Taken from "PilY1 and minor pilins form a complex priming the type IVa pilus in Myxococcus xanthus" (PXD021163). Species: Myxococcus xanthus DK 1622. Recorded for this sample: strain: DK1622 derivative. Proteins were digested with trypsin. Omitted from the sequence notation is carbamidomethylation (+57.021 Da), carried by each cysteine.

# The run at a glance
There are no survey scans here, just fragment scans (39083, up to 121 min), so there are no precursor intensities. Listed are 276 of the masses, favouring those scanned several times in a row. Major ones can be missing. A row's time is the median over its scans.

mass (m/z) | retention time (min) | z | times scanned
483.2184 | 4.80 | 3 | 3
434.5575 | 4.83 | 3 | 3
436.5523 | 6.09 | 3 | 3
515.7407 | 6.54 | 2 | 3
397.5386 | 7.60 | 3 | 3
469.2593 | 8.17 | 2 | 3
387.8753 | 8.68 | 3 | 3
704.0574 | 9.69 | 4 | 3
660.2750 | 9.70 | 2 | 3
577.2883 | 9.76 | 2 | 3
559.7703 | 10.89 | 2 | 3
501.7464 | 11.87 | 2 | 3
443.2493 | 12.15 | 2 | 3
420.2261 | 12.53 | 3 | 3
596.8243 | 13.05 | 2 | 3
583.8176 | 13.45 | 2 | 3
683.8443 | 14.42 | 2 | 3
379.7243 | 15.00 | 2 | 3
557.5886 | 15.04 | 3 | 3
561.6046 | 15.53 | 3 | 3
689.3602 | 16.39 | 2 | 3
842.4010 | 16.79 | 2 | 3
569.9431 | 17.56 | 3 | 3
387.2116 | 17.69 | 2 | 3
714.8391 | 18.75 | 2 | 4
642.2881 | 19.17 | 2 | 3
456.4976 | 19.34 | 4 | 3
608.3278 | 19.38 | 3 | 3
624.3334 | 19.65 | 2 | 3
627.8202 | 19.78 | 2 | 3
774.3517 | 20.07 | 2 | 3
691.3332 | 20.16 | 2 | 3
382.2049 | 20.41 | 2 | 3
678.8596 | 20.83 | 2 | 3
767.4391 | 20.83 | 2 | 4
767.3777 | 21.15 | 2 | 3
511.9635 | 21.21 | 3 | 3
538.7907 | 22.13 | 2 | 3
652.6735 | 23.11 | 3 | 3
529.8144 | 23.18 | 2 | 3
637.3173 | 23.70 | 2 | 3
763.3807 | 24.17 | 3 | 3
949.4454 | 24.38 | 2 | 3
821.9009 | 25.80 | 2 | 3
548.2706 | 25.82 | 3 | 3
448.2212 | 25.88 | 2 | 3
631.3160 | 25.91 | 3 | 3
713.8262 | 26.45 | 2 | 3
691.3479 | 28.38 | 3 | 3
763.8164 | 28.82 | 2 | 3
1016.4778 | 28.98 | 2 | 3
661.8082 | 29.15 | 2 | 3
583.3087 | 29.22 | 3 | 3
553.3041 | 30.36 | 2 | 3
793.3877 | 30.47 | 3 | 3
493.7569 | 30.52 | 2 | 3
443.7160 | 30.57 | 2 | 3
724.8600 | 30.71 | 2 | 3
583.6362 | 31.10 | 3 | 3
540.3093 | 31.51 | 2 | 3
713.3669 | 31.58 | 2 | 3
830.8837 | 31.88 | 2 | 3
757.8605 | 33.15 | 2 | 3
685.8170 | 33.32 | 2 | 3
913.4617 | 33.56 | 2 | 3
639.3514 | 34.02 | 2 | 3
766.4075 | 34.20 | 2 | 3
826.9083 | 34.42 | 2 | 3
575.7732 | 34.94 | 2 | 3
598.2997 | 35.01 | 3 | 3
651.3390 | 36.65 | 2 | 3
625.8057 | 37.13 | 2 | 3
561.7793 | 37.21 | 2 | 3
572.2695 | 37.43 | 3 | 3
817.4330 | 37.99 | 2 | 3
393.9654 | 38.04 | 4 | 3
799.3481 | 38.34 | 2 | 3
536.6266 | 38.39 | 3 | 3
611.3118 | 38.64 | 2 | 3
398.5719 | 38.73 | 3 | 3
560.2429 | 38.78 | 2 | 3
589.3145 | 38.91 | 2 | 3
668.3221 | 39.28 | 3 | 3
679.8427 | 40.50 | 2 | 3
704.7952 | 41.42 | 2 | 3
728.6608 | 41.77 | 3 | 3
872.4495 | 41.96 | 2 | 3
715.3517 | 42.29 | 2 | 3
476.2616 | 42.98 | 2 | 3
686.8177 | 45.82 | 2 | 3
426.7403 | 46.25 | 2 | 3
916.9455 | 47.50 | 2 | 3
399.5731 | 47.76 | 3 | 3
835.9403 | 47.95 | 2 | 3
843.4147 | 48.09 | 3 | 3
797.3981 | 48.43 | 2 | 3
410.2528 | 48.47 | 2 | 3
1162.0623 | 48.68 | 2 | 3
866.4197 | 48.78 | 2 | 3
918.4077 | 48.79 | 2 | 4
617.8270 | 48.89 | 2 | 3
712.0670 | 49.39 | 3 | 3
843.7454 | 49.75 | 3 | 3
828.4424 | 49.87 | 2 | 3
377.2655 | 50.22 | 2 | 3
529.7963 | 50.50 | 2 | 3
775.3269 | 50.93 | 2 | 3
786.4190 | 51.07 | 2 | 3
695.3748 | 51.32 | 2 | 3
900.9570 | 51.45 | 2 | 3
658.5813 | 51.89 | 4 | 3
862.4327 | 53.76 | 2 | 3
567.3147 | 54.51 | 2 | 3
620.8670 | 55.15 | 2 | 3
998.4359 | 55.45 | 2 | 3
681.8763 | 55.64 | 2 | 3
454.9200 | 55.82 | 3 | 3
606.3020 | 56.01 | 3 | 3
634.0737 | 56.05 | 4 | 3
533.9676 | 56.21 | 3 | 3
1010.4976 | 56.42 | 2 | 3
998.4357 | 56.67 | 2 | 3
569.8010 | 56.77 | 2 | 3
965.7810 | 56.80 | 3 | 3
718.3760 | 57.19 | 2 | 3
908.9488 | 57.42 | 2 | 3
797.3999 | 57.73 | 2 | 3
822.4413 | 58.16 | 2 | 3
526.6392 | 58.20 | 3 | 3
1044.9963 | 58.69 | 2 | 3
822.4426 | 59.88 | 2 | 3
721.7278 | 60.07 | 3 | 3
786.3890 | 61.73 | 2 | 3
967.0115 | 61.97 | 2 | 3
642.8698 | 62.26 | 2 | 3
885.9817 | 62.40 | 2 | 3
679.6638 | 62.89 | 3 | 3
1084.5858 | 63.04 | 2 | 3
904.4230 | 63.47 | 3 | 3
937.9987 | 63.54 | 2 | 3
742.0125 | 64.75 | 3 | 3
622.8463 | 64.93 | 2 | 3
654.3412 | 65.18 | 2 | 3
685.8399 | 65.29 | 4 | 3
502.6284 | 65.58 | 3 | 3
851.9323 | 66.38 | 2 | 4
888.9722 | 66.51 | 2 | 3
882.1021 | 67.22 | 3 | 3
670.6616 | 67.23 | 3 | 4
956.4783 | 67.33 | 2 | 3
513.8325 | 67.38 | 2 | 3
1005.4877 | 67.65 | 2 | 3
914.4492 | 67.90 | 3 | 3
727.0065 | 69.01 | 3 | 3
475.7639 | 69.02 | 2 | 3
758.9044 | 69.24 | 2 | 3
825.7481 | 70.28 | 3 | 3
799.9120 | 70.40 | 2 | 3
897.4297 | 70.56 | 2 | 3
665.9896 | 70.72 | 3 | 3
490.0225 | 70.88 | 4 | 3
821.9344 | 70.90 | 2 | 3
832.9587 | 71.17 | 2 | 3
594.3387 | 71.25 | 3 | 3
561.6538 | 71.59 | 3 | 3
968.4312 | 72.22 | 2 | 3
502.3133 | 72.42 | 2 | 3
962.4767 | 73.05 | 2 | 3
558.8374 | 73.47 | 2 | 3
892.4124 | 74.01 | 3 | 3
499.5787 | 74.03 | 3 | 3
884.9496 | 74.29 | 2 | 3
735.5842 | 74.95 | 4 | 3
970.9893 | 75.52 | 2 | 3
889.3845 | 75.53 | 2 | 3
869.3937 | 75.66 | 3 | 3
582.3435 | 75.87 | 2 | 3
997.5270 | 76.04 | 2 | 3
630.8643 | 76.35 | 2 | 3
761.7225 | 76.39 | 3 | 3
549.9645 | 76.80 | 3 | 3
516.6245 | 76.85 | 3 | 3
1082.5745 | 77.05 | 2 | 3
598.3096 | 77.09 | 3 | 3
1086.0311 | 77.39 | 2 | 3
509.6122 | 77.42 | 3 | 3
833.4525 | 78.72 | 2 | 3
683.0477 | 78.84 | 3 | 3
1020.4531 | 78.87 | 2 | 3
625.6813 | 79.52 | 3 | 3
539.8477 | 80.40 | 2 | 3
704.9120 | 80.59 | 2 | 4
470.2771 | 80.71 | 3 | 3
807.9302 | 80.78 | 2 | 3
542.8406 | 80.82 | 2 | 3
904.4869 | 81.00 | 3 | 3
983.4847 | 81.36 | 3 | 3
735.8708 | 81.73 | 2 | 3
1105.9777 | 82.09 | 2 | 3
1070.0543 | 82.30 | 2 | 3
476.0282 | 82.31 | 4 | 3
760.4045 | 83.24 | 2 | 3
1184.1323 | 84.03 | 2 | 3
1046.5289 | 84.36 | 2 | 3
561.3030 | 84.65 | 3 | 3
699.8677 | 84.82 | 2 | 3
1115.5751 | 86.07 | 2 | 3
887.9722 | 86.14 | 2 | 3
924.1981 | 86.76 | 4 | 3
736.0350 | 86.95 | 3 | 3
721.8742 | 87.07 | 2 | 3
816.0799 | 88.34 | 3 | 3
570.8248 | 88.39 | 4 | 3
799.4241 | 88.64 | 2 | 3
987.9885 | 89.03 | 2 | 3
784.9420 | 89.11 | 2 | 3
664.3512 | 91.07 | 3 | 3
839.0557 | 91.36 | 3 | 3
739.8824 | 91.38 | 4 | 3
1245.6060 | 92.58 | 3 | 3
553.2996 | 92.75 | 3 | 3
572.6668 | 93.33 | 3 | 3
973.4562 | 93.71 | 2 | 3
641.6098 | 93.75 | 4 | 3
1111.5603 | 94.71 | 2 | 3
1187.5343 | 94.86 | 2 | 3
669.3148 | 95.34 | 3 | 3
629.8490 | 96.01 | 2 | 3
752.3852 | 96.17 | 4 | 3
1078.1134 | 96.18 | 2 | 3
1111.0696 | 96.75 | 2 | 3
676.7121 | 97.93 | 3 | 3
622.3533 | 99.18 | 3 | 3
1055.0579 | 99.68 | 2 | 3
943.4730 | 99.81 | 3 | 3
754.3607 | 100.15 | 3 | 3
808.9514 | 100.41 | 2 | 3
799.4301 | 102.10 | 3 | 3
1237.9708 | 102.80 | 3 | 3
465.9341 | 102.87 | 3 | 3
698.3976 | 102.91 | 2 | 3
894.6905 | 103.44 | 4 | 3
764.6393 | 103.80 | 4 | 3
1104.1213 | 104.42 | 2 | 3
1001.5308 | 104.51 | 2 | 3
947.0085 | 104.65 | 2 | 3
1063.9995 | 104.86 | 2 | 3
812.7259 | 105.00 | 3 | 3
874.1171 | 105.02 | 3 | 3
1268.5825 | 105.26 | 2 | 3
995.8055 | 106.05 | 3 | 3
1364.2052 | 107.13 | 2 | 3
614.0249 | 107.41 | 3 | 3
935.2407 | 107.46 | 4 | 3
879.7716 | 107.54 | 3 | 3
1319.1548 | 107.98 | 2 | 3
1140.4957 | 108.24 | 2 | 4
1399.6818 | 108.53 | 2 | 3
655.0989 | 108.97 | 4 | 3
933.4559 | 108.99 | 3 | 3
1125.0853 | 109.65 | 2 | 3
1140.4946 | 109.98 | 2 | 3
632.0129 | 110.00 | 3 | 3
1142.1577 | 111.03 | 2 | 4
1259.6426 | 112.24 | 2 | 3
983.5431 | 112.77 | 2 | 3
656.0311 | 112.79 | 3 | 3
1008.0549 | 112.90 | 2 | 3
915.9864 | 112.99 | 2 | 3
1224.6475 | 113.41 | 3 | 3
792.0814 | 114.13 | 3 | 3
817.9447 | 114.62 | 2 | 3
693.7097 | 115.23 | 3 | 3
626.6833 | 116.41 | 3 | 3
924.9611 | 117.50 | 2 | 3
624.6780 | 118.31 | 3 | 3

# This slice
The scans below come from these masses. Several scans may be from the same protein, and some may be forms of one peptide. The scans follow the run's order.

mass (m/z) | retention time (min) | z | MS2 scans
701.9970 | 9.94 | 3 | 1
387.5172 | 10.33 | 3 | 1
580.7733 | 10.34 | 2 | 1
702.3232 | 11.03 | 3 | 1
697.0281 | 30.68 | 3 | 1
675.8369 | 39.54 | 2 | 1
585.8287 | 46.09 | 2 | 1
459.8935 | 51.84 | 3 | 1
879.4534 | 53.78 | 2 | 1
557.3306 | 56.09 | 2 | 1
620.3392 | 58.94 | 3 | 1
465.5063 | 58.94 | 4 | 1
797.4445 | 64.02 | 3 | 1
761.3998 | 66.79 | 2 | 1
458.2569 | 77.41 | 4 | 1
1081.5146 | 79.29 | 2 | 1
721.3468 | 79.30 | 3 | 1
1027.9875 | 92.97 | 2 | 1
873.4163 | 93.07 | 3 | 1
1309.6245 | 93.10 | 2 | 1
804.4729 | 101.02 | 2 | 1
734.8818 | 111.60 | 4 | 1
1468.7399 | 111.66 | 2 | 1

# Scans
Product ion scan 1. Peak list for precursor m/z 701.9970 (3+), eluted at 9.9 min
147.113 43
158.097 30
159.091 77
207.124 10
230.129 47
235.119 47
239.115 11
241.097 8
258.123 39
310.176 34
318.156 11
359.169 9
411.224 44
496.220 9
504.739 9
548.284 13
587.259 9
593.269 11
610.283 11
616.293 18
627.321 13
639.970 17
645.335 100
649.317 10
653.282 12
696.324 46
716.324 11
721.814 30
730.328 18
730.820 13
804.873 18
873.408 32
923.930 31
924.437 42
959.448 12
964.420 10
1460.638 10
Peak labels: 147.113 is y(1) +K; 310.176 is y(2) +Y; 411.224 is y(3) +T; 548.284 is y(4) +H; 645.335 is y(5) +P; 804.873 is y(14)^2; 873.408 is y(15)^2 +H; 923.930 is y(16)^2 +T; 616.293 is y(16)^3; 959.448 is y(17)^2 +A; 639.970 is y(17)^3; 258.123 is b(2) +WA; 359.169 is b(3) +T; 504.739 is b(9)^2; 730.328 is b(13)^2; 627.321 is y(5)-H2O; 496.220 is b(9)-NH3^2; 653.282 is b(12)-NH3^2; 721.814 is b(13)-NH3^2; 230.129 is a(2); 696.324 is precursor-NH3^3; 207.124 is internal HP-CO; 235.119 is internal HP; 239.115 is internal TH; 159.091 is W immonium; 924.437 is y(16)^2 isotope
First choice: WATHGRPSDENAHPHTYK, 99%
Source protein: Glutamine--fructose-6-phosphate aminotransferase [isomerizing] (glmS, Q1DCI0)

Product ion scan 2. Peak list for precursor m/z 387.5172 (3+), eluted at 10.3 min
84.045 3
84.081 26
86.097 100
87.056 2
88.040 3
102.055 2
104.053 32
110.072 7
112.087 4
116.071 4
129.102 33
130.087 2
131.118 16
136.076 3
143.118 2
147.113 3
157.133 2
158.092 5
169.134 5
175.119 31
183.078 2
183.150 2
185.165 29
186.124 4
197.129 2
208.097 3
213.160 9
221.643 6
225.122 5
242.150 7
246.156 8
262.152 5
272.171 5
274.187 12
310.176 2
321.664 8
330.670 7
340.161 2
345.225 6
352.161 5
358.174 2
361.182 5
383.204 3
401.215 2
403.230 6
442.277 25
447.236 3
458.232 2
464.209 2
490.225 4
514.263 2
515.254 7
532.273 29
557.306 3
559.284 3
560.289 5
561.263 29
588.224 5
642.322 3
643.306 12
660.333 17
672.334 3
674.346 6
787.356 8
Peak labels: 175.119 is y(1) +R; 246.156 is y(2) +A; 345.225 is y(3) +V; 442.277 is y(4) +P; 221.643 is y(4)^2; 557.306 is y(5) +D; 672.334 is y(6) +D; 787.356 is y(7) +D; 458.232 is y(8)^2 +K; 515.254 is y(10)^2 +GG; 158.092 is y(1)-NH3; 358.174 is internal GGKD; 84.081 is K-NH3 immonium; 88.040 is D immonium; 104.053 is M immonium; 112.087 is R-NH3 immonium
First choice: MGGKDDDPVAR, 99%
Source protein: DNA repair protein (MXAN_3572, Q1D6G1)

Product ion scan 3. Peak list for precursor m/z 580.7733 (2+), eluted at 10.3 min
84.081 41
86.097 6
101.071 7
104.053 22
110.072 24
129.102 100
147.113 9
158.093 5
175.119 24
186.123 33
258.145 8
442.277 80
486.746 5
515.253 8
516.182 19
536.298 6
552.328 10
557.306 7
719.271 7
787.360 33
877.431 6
The same neutral mass as scan 2, at another charge and at about the same time. Recurring here: that scan's y(1), y(4), y(5), y(7) and y(10)^2.
Peak labels: 175.119 is y(1) +R; 442.277 is y(4) +PVA; 557.306 is y(5) +D; 787.360 is y(7) +DD; 486.746 is y(9)^2 +GK; 515.253 is y(10)^2 +G; 719.271 is b(7); 158.093 is y(1)-NH3; 186.123 is internal GK; 84.081 is K-NH3 immonium; 104.053 is M immonium
First choice: MGGKDDDPVAR, 99%
Source protein: DNA repair protein (MXAN_3572, Q1D6G1)

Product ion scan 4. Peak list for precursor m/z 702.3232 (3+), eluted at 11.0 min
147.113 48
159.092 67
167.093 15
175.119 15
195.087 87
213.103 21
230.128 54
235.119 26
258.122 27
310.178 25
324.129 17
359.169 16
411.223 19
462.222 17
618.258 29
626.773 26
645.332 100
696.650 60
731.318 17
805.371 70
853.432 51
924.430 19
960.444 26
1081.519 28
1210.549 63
Relative to scan 1, this peptide measures about 0.98 Da heavier. Recurring here: that scan's b(2), b(3), y(1), y(2), y(3) and y(5). Shifted by that mass, divided by the ion's charge: that scan's y(14)^2 to 805.371, y(16)^2 to 924.430.
Peak labels: 147.113 is y(1) +K; 310.178 is y(2) +Y; 411.223 is y(3) +T; 645.332 is y(5) +PH; 853.432 is y(7) +AH; 805.371 is y(14)^2; 924.430 is y(16)^2 +TH; 258.122 is b(2) +WA; 359.169 is b(3) +T; 626.773 is b(11)^2; 618.258 is b(11)-NH3^2; 230.128 is a(2); 696.650 is precursor-NH3^3; 167.093 is internal HG-CO; 195.087 is internal HG; 235.119 is internal HP; 324.129 is internal N[+0.9840]AH; 159.092 is W immonium
First choice: WATHGRPSDEN[+0.9840]AHPHTYK, 90%
Source protein: Glutamine--fructose-6-phosphate aminotransferase [isomerizing] (glmS, Q1DCI0)

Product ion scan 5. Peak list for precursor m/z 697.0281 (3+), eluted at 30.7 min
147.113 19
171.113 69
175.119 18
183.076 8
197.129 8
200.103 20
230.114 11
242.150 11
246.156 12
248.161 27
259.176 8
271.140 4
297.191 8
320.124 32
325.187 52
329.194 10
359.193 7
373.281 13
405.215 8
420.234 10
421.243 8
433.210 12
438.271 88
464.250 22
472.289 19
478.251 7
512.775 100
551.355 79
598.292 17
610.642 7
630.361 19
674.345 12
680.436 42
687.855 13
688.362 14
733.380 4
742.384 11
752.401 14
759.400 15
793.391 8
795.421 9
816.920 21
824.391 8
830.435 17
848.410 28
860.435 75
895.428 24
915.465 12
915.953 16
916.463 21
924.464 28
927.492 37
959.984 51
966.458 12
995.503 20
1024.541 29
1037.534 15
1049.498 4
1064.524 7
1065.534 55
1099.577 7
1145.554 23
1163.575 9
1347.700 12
Peak labels: 175.119 is y(1) +R; 472.289 is y(4) +PTV; 630.361 is y(6) +SA; 759.400 is y(7) +E; 830.435 is y(8) +A; 927.492 is y(9) +P; 464.250 is y(9)^2; 1024.541 is y(10) +P; 512.775 is y(10)^2; 1347.700 is y(13) +PPE; 674.345 is y(13)^2; 752.401 is y(14)^2 +R; 816.920 is y(15)^2 +E; 860.435 is y(16)^2 +S; 924.464 is y(17)^2 +Q; 959.984 is y(18)^2 +A; 995.503 is y(19)^2 +A; 171.113 is b(2) +VA; 242.150 is b(3) +A; 742.384 is b(7); 1065.534 is b(10) +PPE; 915.465 is y(17)-H2O^2; 915.953 is y(17)-NH3^2; 1145.554 is b(11)-NH3; 1037.534 is a(10); 200.103 is internal AQ; 271.140 is internal AAQ; 916.463 is y(17)-NH3^2 isotope
First choice: VAAQSERPPEPPAESAPTVR, 99%
Source protein: DNA repair protein (MXAN_3572, Q1D6G1)

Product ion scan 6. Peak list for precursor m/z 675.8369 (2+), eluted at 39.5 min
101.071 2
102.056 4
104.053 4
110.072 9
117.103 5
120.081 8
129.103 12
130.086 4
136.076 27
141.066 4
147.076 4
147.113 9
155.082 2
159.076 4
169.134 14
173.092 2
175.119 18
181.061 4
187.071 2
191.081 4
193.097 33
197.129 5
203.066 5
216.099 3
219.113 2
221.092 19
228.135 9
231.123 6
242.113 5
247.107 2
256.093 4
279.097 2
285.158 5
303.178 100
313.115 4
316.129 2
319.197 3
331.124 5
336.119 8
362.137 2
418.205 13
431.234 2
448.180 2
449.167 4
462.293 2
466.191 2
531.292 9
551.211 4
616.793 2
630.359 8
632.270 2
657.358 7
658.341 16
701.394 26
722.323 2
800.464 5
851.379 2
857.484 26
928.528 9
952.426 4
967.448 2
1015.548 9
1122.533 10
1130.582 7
Peak labels: 175.119 is y(1) +R; 303.178 is y(2) +Q; 418.205 is y(3) +N[+0.9840]; 531.292 is y(4) +L; 630.359 is y(5) +V; 701.394 is y(6) +A; 800.464 is y(7) +V; 857.484 is y(8) +G; 928.528 is y(9) +A; 1015.548 is y(10) +S; 1130.582 is y(11) +D; 221.092 is b(2) +GY; 336.119 is b(3) +D; 551.211 is b(6) +SAG; 632.270 is b(7)-H2O; 193.097 is a(2); 141.066 is internal SA-H2O; 159.076 is internal SA; 203.066 is internal DS; 216.099 is internal SAG; 228.135 is internal AGV; 279.097 is internal YD; 331.124 is internal DSAG; 101.071 is Q immonium; 136.076 is Y immonium
First choice: GYDSAGVAVLN[+0.9840]QR, 99%
Source protein: Glutamine--fructose-6-phosphate aminotransferase [isomerizing] (glmS, Q1DCI0)

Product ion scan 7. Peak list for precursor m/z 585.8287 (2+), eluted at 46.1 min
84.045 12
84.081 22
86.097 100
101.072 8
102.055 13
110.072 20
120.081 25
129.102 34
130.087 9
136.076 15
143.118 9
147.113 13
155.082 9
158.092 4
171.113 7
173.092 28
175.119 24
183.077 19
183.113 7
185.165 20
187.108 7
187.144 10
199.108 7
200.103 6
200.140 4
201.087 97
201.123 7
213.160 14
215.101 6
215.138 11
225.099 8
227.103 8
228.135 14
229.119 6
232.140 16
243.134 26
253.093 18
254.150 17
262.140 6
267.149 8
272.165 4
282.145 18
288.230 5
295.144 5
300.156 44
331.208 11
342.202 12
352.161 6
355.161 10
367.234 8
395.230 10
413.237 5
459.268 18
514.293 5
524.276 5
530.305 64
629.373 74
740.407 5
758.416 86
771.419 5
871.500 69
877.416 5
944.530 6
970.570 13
Peak labels: 175.119 is y(1) +R; 232.140 is y(2) +G; 331.208 is y(3) +V; 459.268 is y(4) +Q; 530.305 is y(5) +A; 629.373 is y(6) +V; 758.416 is y(7) +E; 871.500 is y(8) +L; 970.570 is y(9) +V; 201.087 is b(2) +EA; 300.156 is b(3) +V; 413.237 is b(4) +L; 158.092 is y(1)-NH3; 740.407 is y(7)-H2O; 183.077 is b(2)-H2O; 282.145 is b(3)-H2O; 395.230 is b(4)-H2O; 524.276 is b(5)-H2O; 102.055 is a(1); 173.092 is a(2); 143.118 is internal AV-CO; 171.113 is internal AV; 185.165 is internal VL-CO; 200.103 is internal AQ; 200.140 is internal QV-CO; 201.123 is internal EV-CO; 213.160 is internal VL; 215.138 is internal LE-CO; 228.135 is internal QV; 229.119 is internal EV; 243.134 is internal LE; 342.202 is internal VLE; 84.045 is E-H2O immonium; 86.097 is L/I immonium; 101.072 is Q immonium
First choice: EAVLEVAQVGR, 99%
Source protein: DNA repair protein (MXAN_3572, Q1D6G1)

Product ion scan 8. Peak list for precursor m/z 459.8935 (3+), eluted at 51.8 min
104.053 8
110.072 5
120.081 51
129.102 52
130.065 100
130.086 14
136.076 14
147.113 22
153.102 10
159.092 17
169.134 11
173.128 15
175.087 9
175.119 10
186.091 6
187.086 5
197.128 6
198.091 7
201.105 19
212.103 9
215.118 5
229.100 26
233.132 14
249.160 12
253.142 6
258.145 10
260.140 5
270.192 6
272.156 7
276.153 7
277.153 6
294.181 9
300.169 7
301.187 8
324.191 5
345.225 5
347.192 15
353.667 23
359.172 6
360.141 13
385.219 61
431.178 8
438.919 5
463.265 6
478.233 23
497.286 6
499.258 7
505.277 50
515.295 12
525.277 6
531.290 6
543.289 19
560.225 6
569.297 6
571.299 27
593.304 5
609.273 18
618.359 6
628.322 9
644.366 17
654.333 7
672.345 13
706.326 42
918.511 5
Peak labels: 147.113 is y(1) +K; 276.153 is y(2) +E; 347.192 is y(3) +A; 478.233 is y(4) +M; 609.273 is y(5) +M; 706.326 is y(6) +P; 353.667 is y(6)^2; 270.192 is b(2) +RI; 385.219 is b(3) +D; 571.299 is b(4) +W; 672.345 is b(5) +T; 129.102 is y(1)-H2O; 130.086 is y(1)-NH3; 258.145 is y(2)-H2O; 654.333 is b(5)-H2O; 360.141 is internal PMM; 431.178 is internal PMMA; 560.225 is internal PMMAE; 104.053 is M immonium; 159.092 is W immonium
First choice: RIDWTPMMAEK, 99%
Source protein: Glutamine--fructose-6-phosphate aminotransferase [isomerizing] (glmS, Q1DCI0)

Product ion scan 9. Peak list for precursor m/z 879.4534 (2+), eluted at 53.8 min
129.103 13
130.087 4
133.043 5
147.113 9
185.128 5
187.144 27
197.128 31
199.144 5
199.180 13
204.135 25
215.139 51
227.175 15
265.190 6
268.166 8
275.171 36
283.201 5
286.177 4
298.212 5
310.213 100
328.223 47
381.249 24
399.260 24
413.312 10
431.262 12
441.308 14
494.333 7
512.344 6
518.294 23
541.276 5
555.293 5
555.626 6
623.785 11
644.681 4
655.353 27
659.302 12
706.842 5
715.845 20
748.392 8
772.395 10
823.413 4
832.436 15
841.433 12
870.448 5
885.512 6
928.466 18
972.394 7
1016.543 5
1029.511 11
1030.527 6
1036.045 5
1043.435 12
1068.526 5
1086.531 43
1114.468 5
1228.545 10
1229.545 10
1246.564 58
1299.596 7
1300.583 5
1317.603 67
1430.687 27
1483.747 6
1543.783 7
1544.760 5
Peak labels: 147.113 is y(1) +K; 204.135 is y(2) +G; 275.171 is y(3) +A; 431.262 is y(5) +GV; 518.294 is y(6) +S; 655.353 is y(7) +H; 841.433 is y(8) +W; 928.466 is y(9) +S; 1029.511 is y(10) +T; 1086.531 is y(11) +G; 1246.564 is y(12) +C; 623.785 is y(12)^2; 1317.603 is y(13) +A; 659.302 is y(13)^2; 1430.687 is y(14) +L; 715.845 is y(14)^2; 1543.783 is y(15) +I; 772.395 is y(15)^2; 215.139 is b(2) +IT; 328.223 is b(3) +I; 441.308 is b(4) +L; 512.344 is b(5) +A; 1483.747 is b(14); 129.103 is y(1)-H2O; 130.087 is y(1)-NH3; 1068.526 is y(11)-H2O; 1228.545 is y(12)-H2O; 1229.545 is y(12)-NH3; 1299.596 is y(13)-H2O; 1300.583 is y(13)-NH3; 706.842 is y(14)-H2O^2; 197.128 is b(2)-H2O; 310.213 is b(3)-H2O; 494.333 is b(5)-H2O; 187.144 is a(2); 413.312 is a(4); 870.448 is precursor-H2O^2; 185.128 is internal LA; 199.180 is internal IL-CO; 227.175 is internal IL; 298.212 is internal ILA; 399.260 is internal TILA; 133.043 is C(cam) immonium
First choice: ITILACGTSWHSGVAGK, 99%
Source protein: Glutamine--fructose-6-phosphate aminotransferase [isomerizing] (glmS, Q1DCI0)

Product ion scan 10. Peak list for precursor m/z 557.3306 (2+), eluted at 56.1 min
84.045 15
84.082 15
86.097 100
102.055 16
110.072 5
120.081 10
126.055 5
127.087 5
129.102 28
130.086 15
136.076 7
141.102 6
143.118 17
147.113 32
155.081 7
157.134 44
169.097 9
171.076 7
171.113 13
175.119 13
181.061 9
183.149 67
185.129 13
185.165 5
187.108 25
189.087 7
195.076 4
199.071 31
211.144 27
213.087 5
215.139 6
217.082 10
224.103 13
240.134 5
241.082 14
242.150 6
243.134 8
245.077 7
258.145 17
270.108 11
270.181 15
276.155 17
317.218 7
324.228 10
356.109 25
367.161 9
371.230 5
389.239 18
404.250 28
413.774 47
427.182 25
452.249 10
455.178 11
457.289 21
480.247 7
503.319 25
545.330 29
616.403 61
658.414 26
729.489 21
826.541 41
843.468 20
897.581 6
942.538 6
Peak labels: 147.113 is y(1) +K; 317.218 is y(3) +GL; 404.250 is y(4) +S; 503.319 is y(5) +V; 616.403 is y(6) +L; 729.489 is y(7) +I; 826.541 is y(8) +P; 413.774 is y(8)^2; 897.581 is y(9) +A; 217.082 is b(2) +ES; 129.102 is y(1)-H2O; 130.086 is y(1)-NH3; 199.071 is b(2)-H2O; 270.108 is b(3)-H2O; 367.161 is b(4)-H2O; 480.247 is b(5)-H2O; 102.055 is a(1); 189.087 is a(2); 141.102 is internal AP-CO; 143.118 is internal GL-CO; 169.097 is internal AP; 171.113 is internal GL; 183.149 is internal PI-CO; 187.108 is internal VS; 211.144 is internal PI; 240.134 is internal SGL-H2O; 258.145 is internal SGL; 324.228 is internal PIL; 84.045 is E-H2O immonium; 84.082 is K-NH3 immonium; 86.097 is L/I immonium
First choice: ESAPILVSGLK, 99%
Source protein: Glutamine--fructose-6-phosphate aminotransferase [isomerizing] (glmS, Q1DCI0)
Further peaks fit a co-eluting peptide: ALGLEDEVGSLEPGKR (3+), giving 175.119 is y(1); 185.129 is b(2); 242.150 is b(3); 457.289 is y(4); 843.468 is y(8); 942.538 is y(9)

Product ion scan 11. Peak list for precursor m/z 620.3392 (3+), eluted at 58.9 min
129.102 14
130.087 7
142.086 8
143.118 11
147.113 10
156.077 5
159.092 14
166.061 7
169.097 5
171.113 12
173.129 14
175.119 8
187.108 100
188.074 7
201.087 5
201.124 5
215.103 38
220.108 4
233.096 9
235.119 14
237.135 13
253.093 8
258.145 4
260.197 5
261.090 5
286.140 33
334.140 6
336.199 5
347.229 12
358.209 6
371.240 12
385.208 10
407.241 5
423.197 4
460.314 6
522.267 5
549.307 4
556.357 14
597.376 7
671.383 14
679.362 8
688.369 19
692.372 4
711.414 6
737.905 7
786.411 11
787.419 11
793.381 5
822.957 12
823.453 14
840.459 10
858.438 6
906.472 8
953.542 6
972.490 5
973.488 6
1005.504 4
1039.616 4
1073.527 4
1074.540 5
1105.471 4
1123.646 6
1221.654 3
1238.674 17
Peak labels: 147.113 is y(1) +K; 260.197 is y(2) +L; 347.229 is y(3) +S; 460.314 is y(4) +L; 597.376 is y(5) +H; 711.414 is y(6) +N; 840.459 is y(7) +E; 953.542 is y(8) +I; 1123.646 is y(10) +GI; 1238.674 is y(11) +N[+0.9840]; 688.369 is y(12)^2 +H; 737.905 is y(13)^2 +V; 822.957 is y(15)^2 +AV; 215.103 is b(2) +DV; 286.140 is b(3) +A; 385.208 is b(4) +V; 793.381 is b(8); 906.472 is b(9) +I; 129.102 is y(1)-H2O; 130.087 is y(1)-NH3; 1221.654 is y(11)-NH3; 679.362 is y(12)-H2O^2; 187.108 is a(2); 258.145 is a(3); 143.118 is internal VA-CO; 171.113 is internal VA; 173.129 is internal LS-CO; 201.124 is internal LS; 237.135 is internal VH; 253.093 is internal HN[+0.9840]; 407.241 is internal AVVH; 423.197 is internal HN[+0.9840]GI; 823.453 is y(15)^2 isotope
First choice: DVAVVHN[+0.9840]GIIENHLSLK, 99%
Source protein: Glutamine--fructose-6-phosphate aminotransferase [isomerizing] (glmS, Q1DCI0)

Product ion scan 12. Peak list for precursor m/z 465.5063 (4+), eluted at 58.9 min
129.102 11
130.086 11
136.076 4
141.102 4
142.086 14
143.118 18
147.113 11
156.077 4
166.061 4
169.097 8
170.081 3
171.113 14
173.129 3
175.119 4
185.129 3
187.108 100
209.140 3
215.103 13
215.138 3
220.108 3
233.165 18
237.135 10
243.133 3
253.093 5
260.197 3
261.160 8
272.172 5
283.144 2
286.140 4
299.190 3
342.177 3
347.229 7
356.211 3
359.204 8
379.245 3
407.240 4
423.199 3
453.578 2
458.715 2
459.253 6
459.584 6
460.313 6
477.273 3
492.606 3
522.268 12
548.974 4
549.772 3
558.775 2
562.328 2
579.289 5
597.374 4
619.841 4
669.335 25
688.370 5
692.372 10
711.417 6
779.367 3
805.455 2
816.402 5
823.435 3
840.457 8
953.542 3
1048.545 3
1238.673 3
The same neutral mass as scan 11, in a different charge state and at about the same time. The peaks in common include that scan's y(3), y(4), y(5), y(6), y(7), y(8), y(11) and y(12)^2.
Peak labels: 147.113 is y(1) +K; 260.197 is y(2) +L; 347.229 is y(3) +S; 460.313 is y(4) +L; 597.374 is y(5) +H; 299.190 is y(5)^2; 711.417 is y(6) +N; 356.211 is y(6)^2; 840.457 is y(7) +E; 953.542 is y(8) +I; 477.273 is y(8)^2; 562.328 is y(10)^2 +GI; 1238.673 is y(11) +N[+0.9840]; 619.841 is y(11)^2; 688.370 is y(12)^2 +H; 459.253 is y(12)^3; 548.974 is y(15)^3 +AVV; 215.103 is b(2) +DV; 286.140 is b(3) +A; 129.102 is y(1)-H2O; 130.086 is y(1)-NH3; 823.435 is y(7)-NH3; 187.108 is a(2); 143.118 is internal VA-CO; 171.113 is internal VA; 209.140 is internal VH-CO; 215.138 is internal IE-CO; 237.135 is internal VH; 243.133 is internal IE; 253.093 is internal HN[+0.9840]; 407.240 is internal AVVH; 423.199 is internal HN[+0.9840]GI; 459.584 is y(12)^3 isotope
First choice: DVAVVHN[+0.9840]GIIENHLSLK, 99%
Source protein: Glutamine--fructose-6-phosphate aminotransferase [isomerizing] (glmS, Q1DCI0)

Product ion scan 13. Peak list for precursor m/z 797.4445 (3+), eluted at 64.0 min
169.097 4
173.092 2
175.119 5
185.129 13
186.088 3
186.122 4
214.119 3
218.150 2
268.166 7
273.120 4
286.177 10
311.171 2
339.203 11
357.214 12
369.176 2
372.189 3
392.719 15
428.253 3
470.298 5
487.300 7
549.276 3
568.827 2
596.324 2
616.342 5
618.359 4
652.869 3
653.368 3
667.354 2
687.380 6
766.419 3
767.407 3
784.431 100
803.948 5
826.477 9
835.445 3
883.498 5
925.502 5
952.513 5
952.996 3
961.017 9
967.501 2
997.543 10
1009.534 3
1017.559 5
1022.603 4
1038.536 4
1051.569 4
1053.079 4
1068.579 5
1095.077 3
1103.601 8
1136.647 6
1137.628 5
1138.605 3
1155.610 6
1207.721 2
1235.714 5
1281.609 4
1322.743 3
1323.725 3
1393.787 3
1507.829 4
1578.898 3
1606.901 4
Peak labels: 175.119 is y(1) +R; 487.300 is y(4) +ALQ; 616.342 is y(5) +E; 687.380 is y(6) +A; 784.431 is y(7) +P; 392.719 is y(7)^2; 883.498 is y(8) +V; 997.543 is y(9) +N; 1068.579 is y(10) +A; 1155.610 is y(11) +S; 925.502 is y(17)^2; 961.017 is y(18)^2 +A; 1017.559 is y(19)^2 +L; 1053.079 is y(20)^2 +A; 1103.601 is y(21)^2 +T; 185.129 is b(2) +AI; 286.177 is b(3) +T; 357.214 is b(4) +A; 470.298 is b(5) +L; 826.477 is b(8) +AER; 1022.603 is b(10) +PV; 1136.647 is b(11) +N; 568.827 is b(11)^2; 1235.714 is b(12) +V; 618.359 is b(12)^2; 1322.743 is b(13) +S; 1393.787 is b(14) +A; 1507.829 is b(15) +N; 1606.901 is b(16) +V; 803.948 is b(16)^2; 952.513 is b(19)^2 +PAE; 766.419 is y(7)-H2O; 767.407 is y(7)-NH3; 1095.077 is y(21)-NH3^2; 268.166 is b(3)-H2O; 339.203 is b(4)-H2O; 652.869 is b(13)-H2O^2; 653.368 is b(13)-NH3^2; 1207.721 is a(12); 1578.898 is a(16); 169.097 is internal PA; 173.092 is internal TA; 186.088 is internal AN; 186.122 is internal VN-CO; 214.119 is internal VN; 273.120 is internal SAN; 311.171 is internal PVN; 369.176 is internal PAEA; 372.189 is internal NVSA
First choice: AITALAERPVNVSANVPAEALQR, 99%
Source protein: DNA repair protein (MXAN_3572, Q1D6G1)

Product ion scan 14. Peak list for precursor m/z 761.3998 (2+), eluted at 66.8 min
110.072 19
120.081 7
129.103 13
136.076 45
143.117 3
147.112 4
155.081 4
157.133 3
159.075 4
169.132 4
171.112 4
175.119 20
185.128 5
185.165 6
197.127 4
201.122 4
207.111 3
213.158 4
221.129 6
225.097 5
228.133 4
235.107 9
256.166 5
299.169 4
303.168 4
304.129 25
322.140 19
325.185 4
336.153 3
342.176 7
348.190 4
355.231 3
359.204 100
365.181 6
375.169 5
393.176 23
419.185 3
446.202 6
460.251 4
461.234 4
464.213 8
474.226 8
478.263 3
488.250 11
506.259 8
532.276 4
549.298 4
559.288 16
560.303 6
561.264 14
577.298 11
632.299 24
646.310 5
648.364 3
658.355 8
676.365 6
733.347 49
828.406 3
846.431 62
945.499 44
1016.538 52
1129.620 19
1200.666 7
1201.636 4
Peak labels: 175.119 is y(1) +R; 359.204 is y(3) +PS; 474.226 is y(4) +D; 561.264 is y(5) +S; 632.299 is y(6) +A; 733.347 is y(7) +T; 846.431 is y(8) +L; 945.499 is y(9) +V; 1016.538 is y(10) +A; 1129.620 is y(11) +L; 1200.666 is y(12) +A; 159.075 is b(2) +GT; 322.140 is b(3) +Y; 393.176 is b(4) +A; 506.259 is b(5) +L; 577.298 is b(6) +A; 676.365 is b(7) +V; 342.176 is y(3)-NH3; 304.129 is b(3)-H2O; 375.169 is b(4)-H2O; 488.250 is b(5)-H2O; 559.288 is b(6)-H2O; 658.355 is b(7)-H2O; 365.181 is a(4); 478.263 is a(5); 143.117 is internal AV-CO; 157.133 is internal AL-CO; 171.112 is internal AV; 185.128 is internal AL; 185.165 is internal VL-CO; 207.111 is internal YA-CO; 213.158 is internal VL; 235.107 is internal YA; 256.166 is internal ALA; 336.153 is internal TYA; 348.190 is internal YAL; 355.231 is internal ALAV; 136.076 is Y immonium
First choice: GTYALAVLTASDPSR, 99%
Source protein: Glutamine--fructose-6-phosphate aminotransferase [isomerizing] (glmS, Q1DCI0)

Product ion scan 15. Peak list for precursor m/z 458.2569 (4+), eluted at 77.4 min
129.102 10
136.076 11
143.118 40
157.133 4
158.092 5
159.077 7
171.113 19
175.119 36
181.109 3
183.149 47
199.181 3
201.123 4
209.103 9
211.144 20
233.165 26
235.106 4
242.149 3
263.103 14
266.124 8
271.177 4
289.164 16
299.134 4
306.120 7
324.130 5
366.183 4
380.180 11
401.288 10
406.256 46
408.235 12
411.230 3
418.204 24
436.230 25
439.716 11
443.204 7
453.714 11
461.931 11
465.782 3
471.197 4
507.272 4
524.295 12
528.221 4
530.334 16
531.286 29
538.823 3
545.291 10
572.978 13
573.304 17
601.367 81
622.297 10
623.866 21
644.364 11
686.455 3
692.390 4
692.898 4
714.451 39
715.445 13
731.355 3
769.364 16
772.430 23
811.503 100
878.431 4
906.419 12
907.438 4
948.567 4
Peak labels: 175.119 is y(1) +R; 401.288 is y(3) +LL; 530.334 is y(4) +E; 601.367 is y(5) +A; 714.451 is y(6) +L; 811.503 is y(7) +P; 406.256 is y(7)^2; 948.567 is y(8) +H; 623.866 is y(12)^2; 692.390 is y(13)^2 +H; 461.931 is y(13)^3; 572.978 is y(16)^3 +FDA; 158.092 is y(1)-NH3; 271.177 is y(2)-NH3; 465.782 is y(8)-H2O^2; 233.165 is a(2); 181.109 is internal AH-CO; 183.149 is internal PL-CO; 209.103 is internal AH; 211.144 is internal PL; 235.106 is internal FD-CO; 263.103 is internal FD; 266.124 is internal AHG; 324.130 is internal DAH; 471.197 is internal FDAH
First choice: LFDAHGLGAHPLAELLR, 99%
Source protein: Uncharacterized protein (MXAN_6198, Q1CZ44)
Further peaks fit a co-eluting peptide: GLASASIGALLENR (3+), giving 171.113 is b(2); 242.149 is b(3); 289.164 is y(2); 418.204 is y(3); 531.286 is y(4); 772.430 is y(7)

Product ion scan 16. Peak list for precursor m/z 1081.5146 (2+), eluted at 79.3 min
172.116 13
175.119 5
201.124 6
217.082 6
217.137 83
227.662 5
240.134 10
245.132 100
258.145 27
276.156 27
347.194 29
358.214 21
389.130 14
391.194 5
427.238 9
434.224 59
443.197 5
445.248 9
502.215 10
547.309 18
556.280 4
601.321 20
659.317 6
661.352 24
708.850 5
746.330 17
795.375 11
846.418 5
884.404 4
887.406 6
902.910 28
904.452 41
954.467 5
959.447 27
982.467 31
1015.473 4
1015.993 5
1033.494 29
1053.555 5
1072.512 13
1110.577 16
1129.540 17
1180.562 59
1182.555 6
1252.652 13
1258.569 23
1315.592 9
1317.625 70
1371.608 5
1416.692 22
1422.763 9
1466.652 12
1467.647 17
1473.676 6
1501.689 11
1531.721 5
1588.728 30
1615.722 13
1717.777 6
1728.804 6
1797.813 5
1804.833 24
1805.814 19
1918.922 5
Peak labels: 276.156 is y(2) +EK; 347.194 is y(3) +A; 434.224 is y(4) +S; 547.309 is y(5) +L; 661.352 is y(6) +N; 904.452 is y(8) +GW; 1033.494 is y(9) +E; 1180.562 is y(10) +F; 1317.625 is y(11) +H; 659.317 is y(11)^2; 1416.692 is y(12) +V; 708.850 is y(12)^2; 1531.721 is y(13) +D; 1588.728 is y(14) +G; 1717.777 is y(15) +E; 902.910 is y(16)^2 +S; 959.447 is y(17)^2 +L; 1015.993 is y(18)^2 +L; 245.132 is b(2) +ML; 358.214 is b(3) +L; 445.248 is b(4) +S; 982.467 is b(9); 1129.540 is b(10) +F; 1258.569 is b(11) +E; 1315.592 is b(12) +G; 1501.689 is b(13) +W; 1615.722 is b(14) +N; 1728.804 is b(15) +L; 258.145 is y(2)-H2O; 427.238 is b(4)-H2O; 556.280 is b(5)-H2O; 1797.813 is b(16)-H2O; 217.137 is a(2); 954.467 is a(9); 1473.676 is a(13); 1072.512 is precursor-H2O^2; 201.124 is internal LS; 217.082 is internal SE; 389.130 is internal SEGD
First choice: MLLSEGDVHFEGWNLSAEK, 99%
Source protein: Glutamine--fructose-6-phosphate aminotransferase [isomerizing] (glmS, Q1DCI0)

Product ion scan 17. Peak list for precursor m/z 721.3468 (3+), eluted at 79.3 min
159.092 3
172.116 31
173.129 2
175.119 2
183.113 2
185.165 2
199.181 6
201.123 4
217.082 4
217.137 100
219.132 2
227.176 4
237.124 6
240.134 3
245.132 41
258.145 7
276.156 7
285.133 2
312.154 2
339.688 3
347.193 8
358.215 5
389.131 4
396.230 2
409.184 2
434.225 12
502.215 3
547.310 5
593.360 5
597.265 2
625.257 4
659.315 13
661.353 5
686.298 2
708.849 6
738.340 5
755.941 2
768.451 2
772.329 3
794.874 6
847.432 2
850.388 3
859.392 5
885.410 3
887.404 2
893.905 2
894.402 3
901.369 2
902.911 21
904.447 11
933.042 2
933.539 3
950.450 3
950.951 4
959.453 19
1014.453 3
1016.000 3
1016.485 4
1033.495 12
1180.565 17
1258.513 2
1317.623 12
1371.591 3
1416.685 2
Same neutral mass as scan 16, at another charge and at about the same time. The peaks in common include that scan's y(10), y(11), y(11)^2, y(12), y(12)^2, y(16)^2, y(17)^2 and y(18)^2.
Peak labels: 276.156 is y(2) +EK; 347.193 is y(3) +A; 434.225 is y(4) +S; 547.310 is y(5) +L; 661.353 is y(6) +N; 847.432 is y(7) +W; 904.447 is y(8) +G; 1033.495 is y(9) +E; 1180.565 is y(10) +F; 1317.623 is y(11) +H; 659.315 is y(11)^2; 1416.685 is y(12) +V; 708.849 is y(12)^2; 794.874 is y(14)^2 +GD; 859.392 is y(15)^2 +E; 902.911 is y(16)^2 +S; 959.453 is y(17)^2 +L; 1016.000 is y(18)^2 +L; 245.132 is b(2) +ML; 358.215 is b(3) +L; 258.145 is y(2)-H2O; 850.388 is y(15)-H2O^2; 893.905 is y(16)-H2O^2; 894.402 is y(16)-NH3^2; 950.450 is y(17)-H2O^2; 217.137 is a(2); 173.129 is internal LS-CO; 183.113 is internal LS-H2O; 199.181 is internal LL-CO; 201.123 is internal LS; 217.082 is internal SE; 227.176 is internal LL; 285.133 is internal HF; 389.131 is internal SEGD; 409.184 is internal GDVH; 159.092 is W immonium; 950.951 is y(17)-H2O^2 isotope
First choice: MLLSEGDVHFEGWNLSAEK, 99%
Source protein: Glutamine--fructose-6-phosphate aminotransferase [isomerizing] (glmS, Q1DCI0)

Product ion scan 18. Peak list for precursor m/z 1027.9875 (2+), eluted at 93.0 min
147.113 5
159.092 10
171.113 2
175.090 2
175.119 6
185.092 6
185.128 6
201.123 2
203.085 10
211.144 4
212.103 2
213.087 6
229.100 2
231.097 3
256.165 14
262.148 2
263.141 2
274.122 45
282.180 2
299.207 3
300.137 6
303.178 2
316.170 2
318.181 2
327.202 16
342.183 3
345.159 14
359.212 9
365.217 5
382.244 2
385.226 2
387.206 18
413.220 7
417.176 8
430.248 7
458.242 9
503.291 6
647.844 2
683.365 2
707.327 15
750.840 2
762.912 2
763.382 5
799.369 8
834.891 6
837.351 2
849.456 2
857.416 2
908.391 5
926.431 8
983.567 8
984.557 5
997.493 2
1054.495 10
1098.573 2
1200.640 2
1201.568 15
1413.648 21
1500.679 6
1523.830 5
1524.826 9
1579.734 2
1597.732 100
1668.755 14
Peak labels: 175.119 is y(1) +R; 262.148 is y(2) +S; 503.291 is y(4) +QL; 763.382 is y(6) +ME; 926.431 is y(7) +Y; 1054.495 is y(9) +GA; 1201.568 is y(10) +F; 1413.648 is y(12) +PD; 707.327 is y(12)^2; 1500.679 is y(13) +S; 750.840 is y(13)^2; 1597.732 is y(14) +P; 799.369 is y(14)^2; 1668.755 is y(15) +A; 834.891 is y(15)^2; 203.085 is b(2) +MA; 274.122 is b(3) +A; 387.206 is b(4) +L; 458.242 is b(5) +A; 1579.734 is y(14)-H2O; 175.090 is a(2); 359.212 is a(4); 430.248 is a(5); 185.092 is internal PS; 185.128 is internal AL; 201.123 is internal LS; 213.087 is internal PD; 256.165 is internal AAL; 282.180 is internal LAP; 327.202 is internal AALA; 417.176 is internal PDFG
First choice: MAALAPSPDFGAYMEQLSR, 99%
Source protein: DNA repair protein (MXAN_3572, Q1D6G1)

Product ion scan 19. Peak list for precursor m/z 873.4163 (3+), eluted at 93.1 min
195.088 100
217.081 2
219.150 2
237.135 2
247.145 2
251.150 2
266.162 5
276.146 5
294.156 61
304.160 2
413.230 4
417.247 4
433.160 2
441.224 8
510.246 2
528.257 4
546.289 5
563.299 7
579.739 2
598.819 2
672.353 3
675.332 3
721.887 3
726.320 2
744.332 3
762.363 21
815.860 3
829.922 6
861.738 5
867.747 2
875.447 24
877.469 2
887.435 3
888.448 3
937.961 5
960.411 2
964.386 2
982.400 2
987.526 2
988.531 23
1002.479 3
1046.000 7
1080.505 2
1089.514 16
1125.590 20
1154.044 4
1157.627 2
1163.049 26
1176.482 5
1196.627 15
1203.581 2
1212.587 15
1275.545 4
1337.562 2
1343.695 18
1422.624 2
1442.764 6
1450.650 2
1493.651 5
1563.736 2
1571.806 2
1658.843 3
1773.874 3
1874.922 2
Peak labels: 304.160 is y(2) +ER; 417.247 is y(3) +L; 546.289 is y(4) +E; 675.332 is y(5) +E; 762.363 is y(6) +S; 875.447 is y(7) +I; 988.531 is y(8) +L; 1125.590 is y(9) +H; 563.299 is y(9)^2; 1196.627 is y(10) +A; 598.819 is y(10)^2; 1343.695 is y(11) +F; 672.353 is y(11)^2; 1442.764 is y(12) +V; 721.887 is y(12)^2; 1571.806 is y(13) +E; 1658.843 is y(14) +S; 829.922 is y(14)^2; 1773.874 is y(15) +D; 887.435 is y(15)^2; 1874.922 is y(16) +T; 937.961 is y(16)^2; 1002.479 is y(17)^2 +E; 1046.000 is y(18)^2 +S; 1089.514 is y(19)^2 +S; 1163.049 is y(20)^2 +F; 1212.587 is y(21)^2 +V; 195.088 is b(2) +GH; 294.156 is b(3) +V; 441.224 is b(4) +F; 528.257 is b(5) +S; 744.332 is b(7) +SE; 960.411 is b(9) +TD; 1176.482 is b(11) +SE; 1275.545 is b(12) +V; 1422.624 is b(13) +F; 1493.651 is b(14) +A; 815.860 is b(15)^2 +H; 1080.505 is y(19)-H2O^2; 1154.044 is y(20)-H2O^2; 1203.581 is y(21)-H2O^2; 276.146 is b(3)-H2O; 510.246 is b(5)-H2O; 726.320 is b(7)-H2O; 579.739 is b(11)-H2O^2; 266.162 is a(3); 413.230 is a(4); 867.747 is precursor-NH3^3; 217.081 is internal SE; 219.150 is internal VF-CO; 237.135 is internal HV; 247.145 is internal VF; 251.150 is internal HL
First choice: GHVFSSETDSEVFAHLISEELER, 99%
Source protein: Glutamine--fructose-6-phosphate aminotransferase [isomerizing] (glmS, Q1DCI0)

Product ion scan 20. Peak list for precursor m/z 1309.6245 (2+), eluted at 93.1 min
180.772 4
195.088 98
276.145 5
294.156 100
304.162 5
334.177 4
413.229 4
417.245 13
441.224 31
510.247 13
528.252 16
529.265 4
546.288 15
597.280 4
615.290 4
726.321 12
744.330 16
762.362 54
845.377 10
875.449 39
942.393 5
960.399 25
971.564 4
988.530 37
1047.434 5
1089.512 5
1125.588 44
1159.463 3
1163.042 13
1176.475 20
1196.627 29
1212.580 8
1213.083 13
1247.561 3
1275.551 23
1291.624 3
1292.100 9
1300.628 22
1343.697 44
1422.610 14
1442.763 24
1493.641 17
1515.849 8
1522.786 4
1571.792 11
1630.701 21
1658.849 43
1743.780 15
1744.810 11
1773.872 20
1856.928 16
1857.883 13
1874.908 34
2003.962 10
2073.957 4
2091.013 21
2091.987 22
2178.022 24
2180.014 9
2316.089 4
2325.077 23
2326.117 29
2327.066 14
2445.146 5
Same neutral mass as scan 19, in a different charge state and at about the same time. The peaks in common include scan 19's y(12), y(13), y(14), y(15), y(16), y(19)^2, y(20)^2 and y(21)^2.
Peak labels: 304.162 is y(2) +ER; 417.245 is y(3) +L; 546.288 is y(4) +E; 762.362 is y(6) +SE; 875.449 is y(7) +I; 988.530 is y(8) +L; 1125.588 is y(9) +H; 1196.627 is y(10) +A; 1343.697 is y(11) +F; 1442.763 is y(12) +V; 1571.792 is y(13) +E; 1658.849 is y(14) +S; 1773.872 is y(15) +D; 1874.908 is y(16) +T; 2003.962 is y(17) +E; 2091.013 is y(18) +S; 2178.022 is y(19) +S; 1089.512 is y(19)^2; 2325.077 is y(20) +F; 1163.042 is y(20)^2; 1212.580 is y(21)^2 +V; 195.088 is b(2) +GH; 294.156 is b(3) +V; 441.224 is b(4) +F; 528.252 is b(5) +S; 615.290 is b(6) +S; 744.330 is b(7) +E; 845.377 is b(8) +T; 960.399 is b(9) +D; 1047.434 is b(10) +S; 1176.475 is b(11) +E; 1275.551 is b(12) +V; 1422.610 is b(13) +F; 1493.641 is b(14) +A; 1630.701 is b(15) +H; 1743.780 is b(16) +L; 529.265 is y(4)-NH3; 1856.928 is y(16)-H2O; 1857.883 is y(16)-NH3; 2073.957 is y(18)-NH3; 276.145 is b(3)-H2O; 510.247 is b(5)-H2O; 597.280 is b(6)-H2O; 726.321 is b(7)-H2O; 942.393 is b(9)-H2O; 413.229 is a(4); 1300.628 is precursor-H2O^2; 334.177 is internal VFS; 1213.083 is y(21)^2 isotope
First choice: GHVFSSETDSEVFAHLISEELER, 99%
Source protein: Glutamine--fructose-6-phosphate aminotransferase [isomerizing] (glmS, Q1DCI0)

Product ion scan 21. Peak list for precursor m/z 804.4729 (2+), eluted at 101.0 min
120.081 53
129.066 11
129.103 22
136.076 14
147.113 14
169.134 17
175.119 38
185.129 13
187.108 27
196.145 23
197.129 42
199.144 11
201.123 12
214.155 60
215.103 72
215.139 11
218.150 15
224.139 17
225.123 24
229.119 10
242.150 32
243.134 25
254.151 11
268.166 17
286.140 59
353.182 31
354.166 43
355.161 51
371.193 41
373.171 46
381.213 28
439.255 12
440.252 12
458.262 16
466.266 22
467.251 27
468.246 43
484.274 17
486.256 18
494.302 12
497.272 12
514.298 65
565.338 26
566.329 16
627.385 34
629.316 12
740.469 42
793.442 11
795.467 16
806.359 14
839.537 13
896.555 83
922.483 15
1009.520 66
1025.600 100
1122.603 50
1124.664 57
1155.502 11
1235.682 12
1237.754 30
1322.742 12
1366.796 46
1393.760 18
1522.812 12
Peak labels: 175.119 is y(1) +R; 514.298 is y(4) +PLE; 627.385 is y(5) +L; 740.469 is y(6) +L; 839.537 is y(7) +V; 896.555 is y(8) +G; 1025.600 is y(9) +E; 1124.664 is y(10) +V; 1237.754 is y(11) +L; 1366.796 is y(12) +E; 242.150 is b(2) +QI; 371.193 is b(3) +E; 484.274 is b(4) +L; 497.272 is y(4)-NH3; 224.139 is b(2)-H2O; 225.123 is b(2)-NH3; 353.182 is b(3)-H2O; 354.166 is b(3)-NH3; 466.266 is b(4)-H2O; 467.251 is b(4)-NH3; 565.338 is b(5)-H2O; 214.155 is a(2); 795.467 is precursor-H2O^2; 201.123 is internal VE-CO; 215.139 is internal IE-CO; 229.119 is internal VE; 243.134 is internal IE; 286.140 is internal VEG
First choice: QIELVEGVLLPLER, 99%
Source protein: DNA repair protein (MXAN_3572, Q1D6G1)

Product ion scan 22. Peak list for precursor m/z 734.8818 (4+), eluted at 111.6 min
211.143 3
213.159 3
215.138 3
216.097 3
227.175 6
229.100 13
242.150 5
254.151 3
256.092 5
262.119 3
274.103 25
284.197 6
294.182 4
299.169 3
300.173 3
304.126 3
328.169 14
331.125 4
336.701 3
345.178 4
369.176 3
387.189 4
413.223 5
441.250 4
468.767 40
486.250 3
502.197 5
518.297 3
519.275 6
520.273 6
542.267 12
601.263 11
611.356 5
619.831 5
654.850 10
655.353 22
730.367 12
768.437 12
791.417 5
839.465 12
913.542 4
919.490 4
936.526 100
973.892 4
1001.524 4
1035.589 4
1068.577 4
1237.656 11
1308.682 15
Peak labels: 413.223 is y(3) +HTR; 542.267 is y(4) +E; 655.353 is y(5) +L; 768.437 is y(6) +L; 839.465 is y(7) +A; 936.526 is y(8) +P; 468.767 is y(8)^2; 1035.589 is y(9) +V; 518.297 is y(9)^2; 1237.656 is y(11) +SD; 1308.682 is y(12) +A; 654.850 is y(12)^2; 274.103 is b(3) +DAS; 502.197 is b(5) +PM; 601.263 is b(6) +V; 919.490 is y(8)-NH3; 256.092 is b(3)-H2O; 730.367 is precursor-H2O^4; 213.159 is internal VL; 227.175 is internal LL; 229.100 is internal PM; 262.119 is internal NF; 284.197 is internal LGL; 299.169 is internal LGQ; 328.169 is internal PMV; 387.189 is internal LASD; 441.250 is internal PMVL; 611.356 is internal PMVLGL
First choice: DASPMVLGLGQGQNFLASDVPALLEHTR, 90%
Source protein: Glutamine--fructose-6-phosphate aminotransferase [isomerizing] (glmS, Q1DCI0)

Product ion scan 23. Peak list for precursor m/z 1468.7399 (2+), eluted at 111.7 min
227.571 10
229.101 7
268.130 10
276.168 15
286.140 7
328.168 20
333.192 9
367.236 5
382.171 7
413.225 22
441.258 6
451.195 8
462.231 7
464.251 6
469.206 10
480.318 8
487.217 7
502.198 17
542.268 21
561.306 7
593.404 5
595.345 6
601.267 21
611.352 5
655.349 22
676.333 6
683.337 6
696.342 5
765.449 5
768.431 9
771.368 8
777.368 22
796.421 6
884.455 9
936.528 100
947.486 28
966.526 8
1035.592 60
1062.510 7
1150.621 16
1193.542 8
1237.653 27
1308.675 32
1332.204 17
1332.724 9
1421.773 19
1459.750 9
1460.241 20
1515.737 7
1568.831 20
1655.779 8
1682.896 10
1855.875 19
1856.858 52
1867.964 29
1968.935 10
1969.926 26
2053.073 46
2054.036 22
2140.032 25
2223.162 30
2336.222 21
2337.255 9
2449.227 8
Same neutral mass as scan 22, at another charge and at about the same time. Shared peaks include that scan's y(3), y(4), y(5), y(6), y(8), y(9), y(11) and y(12).
Peak labels: 276.168 is y(2) +TR; 413.225 is y(3) +H; 542.268 is y(4) +E; 655.349 is y(5) +L; 768.431 is y(6) +L; 936.528 is y(8) +PA; 1035.592 is y(9) +V; 1150.621 is y(10) +D; 1237.653 is y(11) +S; 1308.675 is y(12) +A; 1421.773 is y(13) +L; 1568.831 is y(14) +F; 1682.896 is y(15) +N; 1867.964 is y(17) +GQ; 2053.073 is y(19) +GQ; 2223.162 is y(21) +GL; 2336.222 is y(22) +L; 1332.204 is y(25)^2 +PMV; 502.198 is b(5); 601.267 is b(6) +V; 771.368 is b(8) +LG; 884.455 is b(9) +L; 1515.737 is b(15); 696.342 is b(7)-H2O; 1459.750 is precursor-H2O^2; 1460.241 is precursor-NH3^2; 229.101 is internal PM; 328.168 is internal PMV
First choice: DASPMVLGLGQGQNFLASDVPALLEHTR, 90%
Source protein: Glutamine--fructose-6-phosphate aminotransferase [isomerizing] (glmS, Q1DCI0)

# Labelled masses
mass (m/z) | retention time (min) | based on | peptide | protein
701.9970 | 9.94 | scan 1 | WATHGRPSDENAHPHTYK | glmS
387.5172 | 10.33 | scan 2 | MGGKDDDPVAR | DNA repair protein (Q1D6G1)
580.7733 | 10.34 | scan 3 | MGGKDDDPVAR | DNA repair protein (Q1D6G1)
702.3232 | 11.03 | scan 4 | WATHGRPSDEN[+0.9840]AHPHTYK | glmS
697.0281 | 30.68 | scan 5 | VAAQSERPPEPPAESAPTVR | DNA repair protein (Q1D6G1)
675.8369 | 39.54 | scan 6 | GYDSAGVAVLN[+0.9840]QR | glmS
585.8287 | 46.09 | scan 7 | EAVLEVAQVGR | DNA repair protein (Q1D6G1)
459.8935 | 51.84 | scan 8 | RIDWTPMMAEK | glmS
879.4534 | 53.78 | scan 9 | ITILACGTSWHSGVAGK | glmS
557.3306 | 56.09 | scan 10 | ESAPILVSGLK | glmS
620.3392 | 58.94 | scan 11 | DVAVVHN[+0.9840]GIIENHLSLK | glmS
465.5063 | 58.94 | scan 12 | DVAVVHN[+0.9840]GIIENHLSLK | glmS
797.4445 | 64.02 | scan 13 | AITALAERPVNVSANVPAEALQR | DNA repair protein (Q1D6G1)
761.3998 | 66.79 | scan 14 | GTYALAVLTASDPSR | glmS
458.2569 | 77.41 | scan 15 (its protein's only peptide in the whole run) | LFDAHGLGAHPLAELLR | Uncharacterized protein (Q1CZ44) (rests on one peptide)
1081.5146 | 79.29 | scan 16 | MLLSEGDVHFEGWNLSAEK | glmS
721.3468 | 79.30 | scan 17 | MLLSEGDVHFEGWNLSAEK | glmS
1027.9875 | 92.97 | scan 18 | MAALAPSPDFGAYMEQLSR | DNA repair protein (Q1D6G1)
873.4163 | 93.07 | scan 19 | GHVFSSETDSEVFAHLISEELER | glmS
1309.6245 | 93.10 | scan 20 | GHVFSSETDSEVFAHLISEELER | glmS
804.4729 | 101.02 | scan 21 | QIELVEGVLLPLER | DNA repair protein (Q1D6G1)
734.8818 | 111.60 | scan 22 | DASPMVLGLGQGQNFLASDVPALLEHTR | glmS
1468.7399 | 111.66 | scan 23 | DASPMVLGLGQGQNFLASDVPALLEHTR | glmS

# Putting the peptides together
- Scans 1, 4, 6, 8, 9, 10, 11, 12, 14, 16, 17, 19, 20, 22 and 23: 10 peptides of Glutamine--fructose-6-phosphate aminotransferase [isomerizing] (glmS, Q1DCI0). These scans cover residues 12-22, 28-40, 74-108, 115-137, 154-168, 174-201, 235-245, 271-289 and 296-312 of its 611 residues.
- Scans 2, 3, 5, 7, 13, 18 and 21: 6 peptides of DNA repair protein (MXAN_3572, Q1D6G1). These scans cover residues 1618-1628, 1679-1689, 1731-1792 and 1806-1819 of its 1855 residues.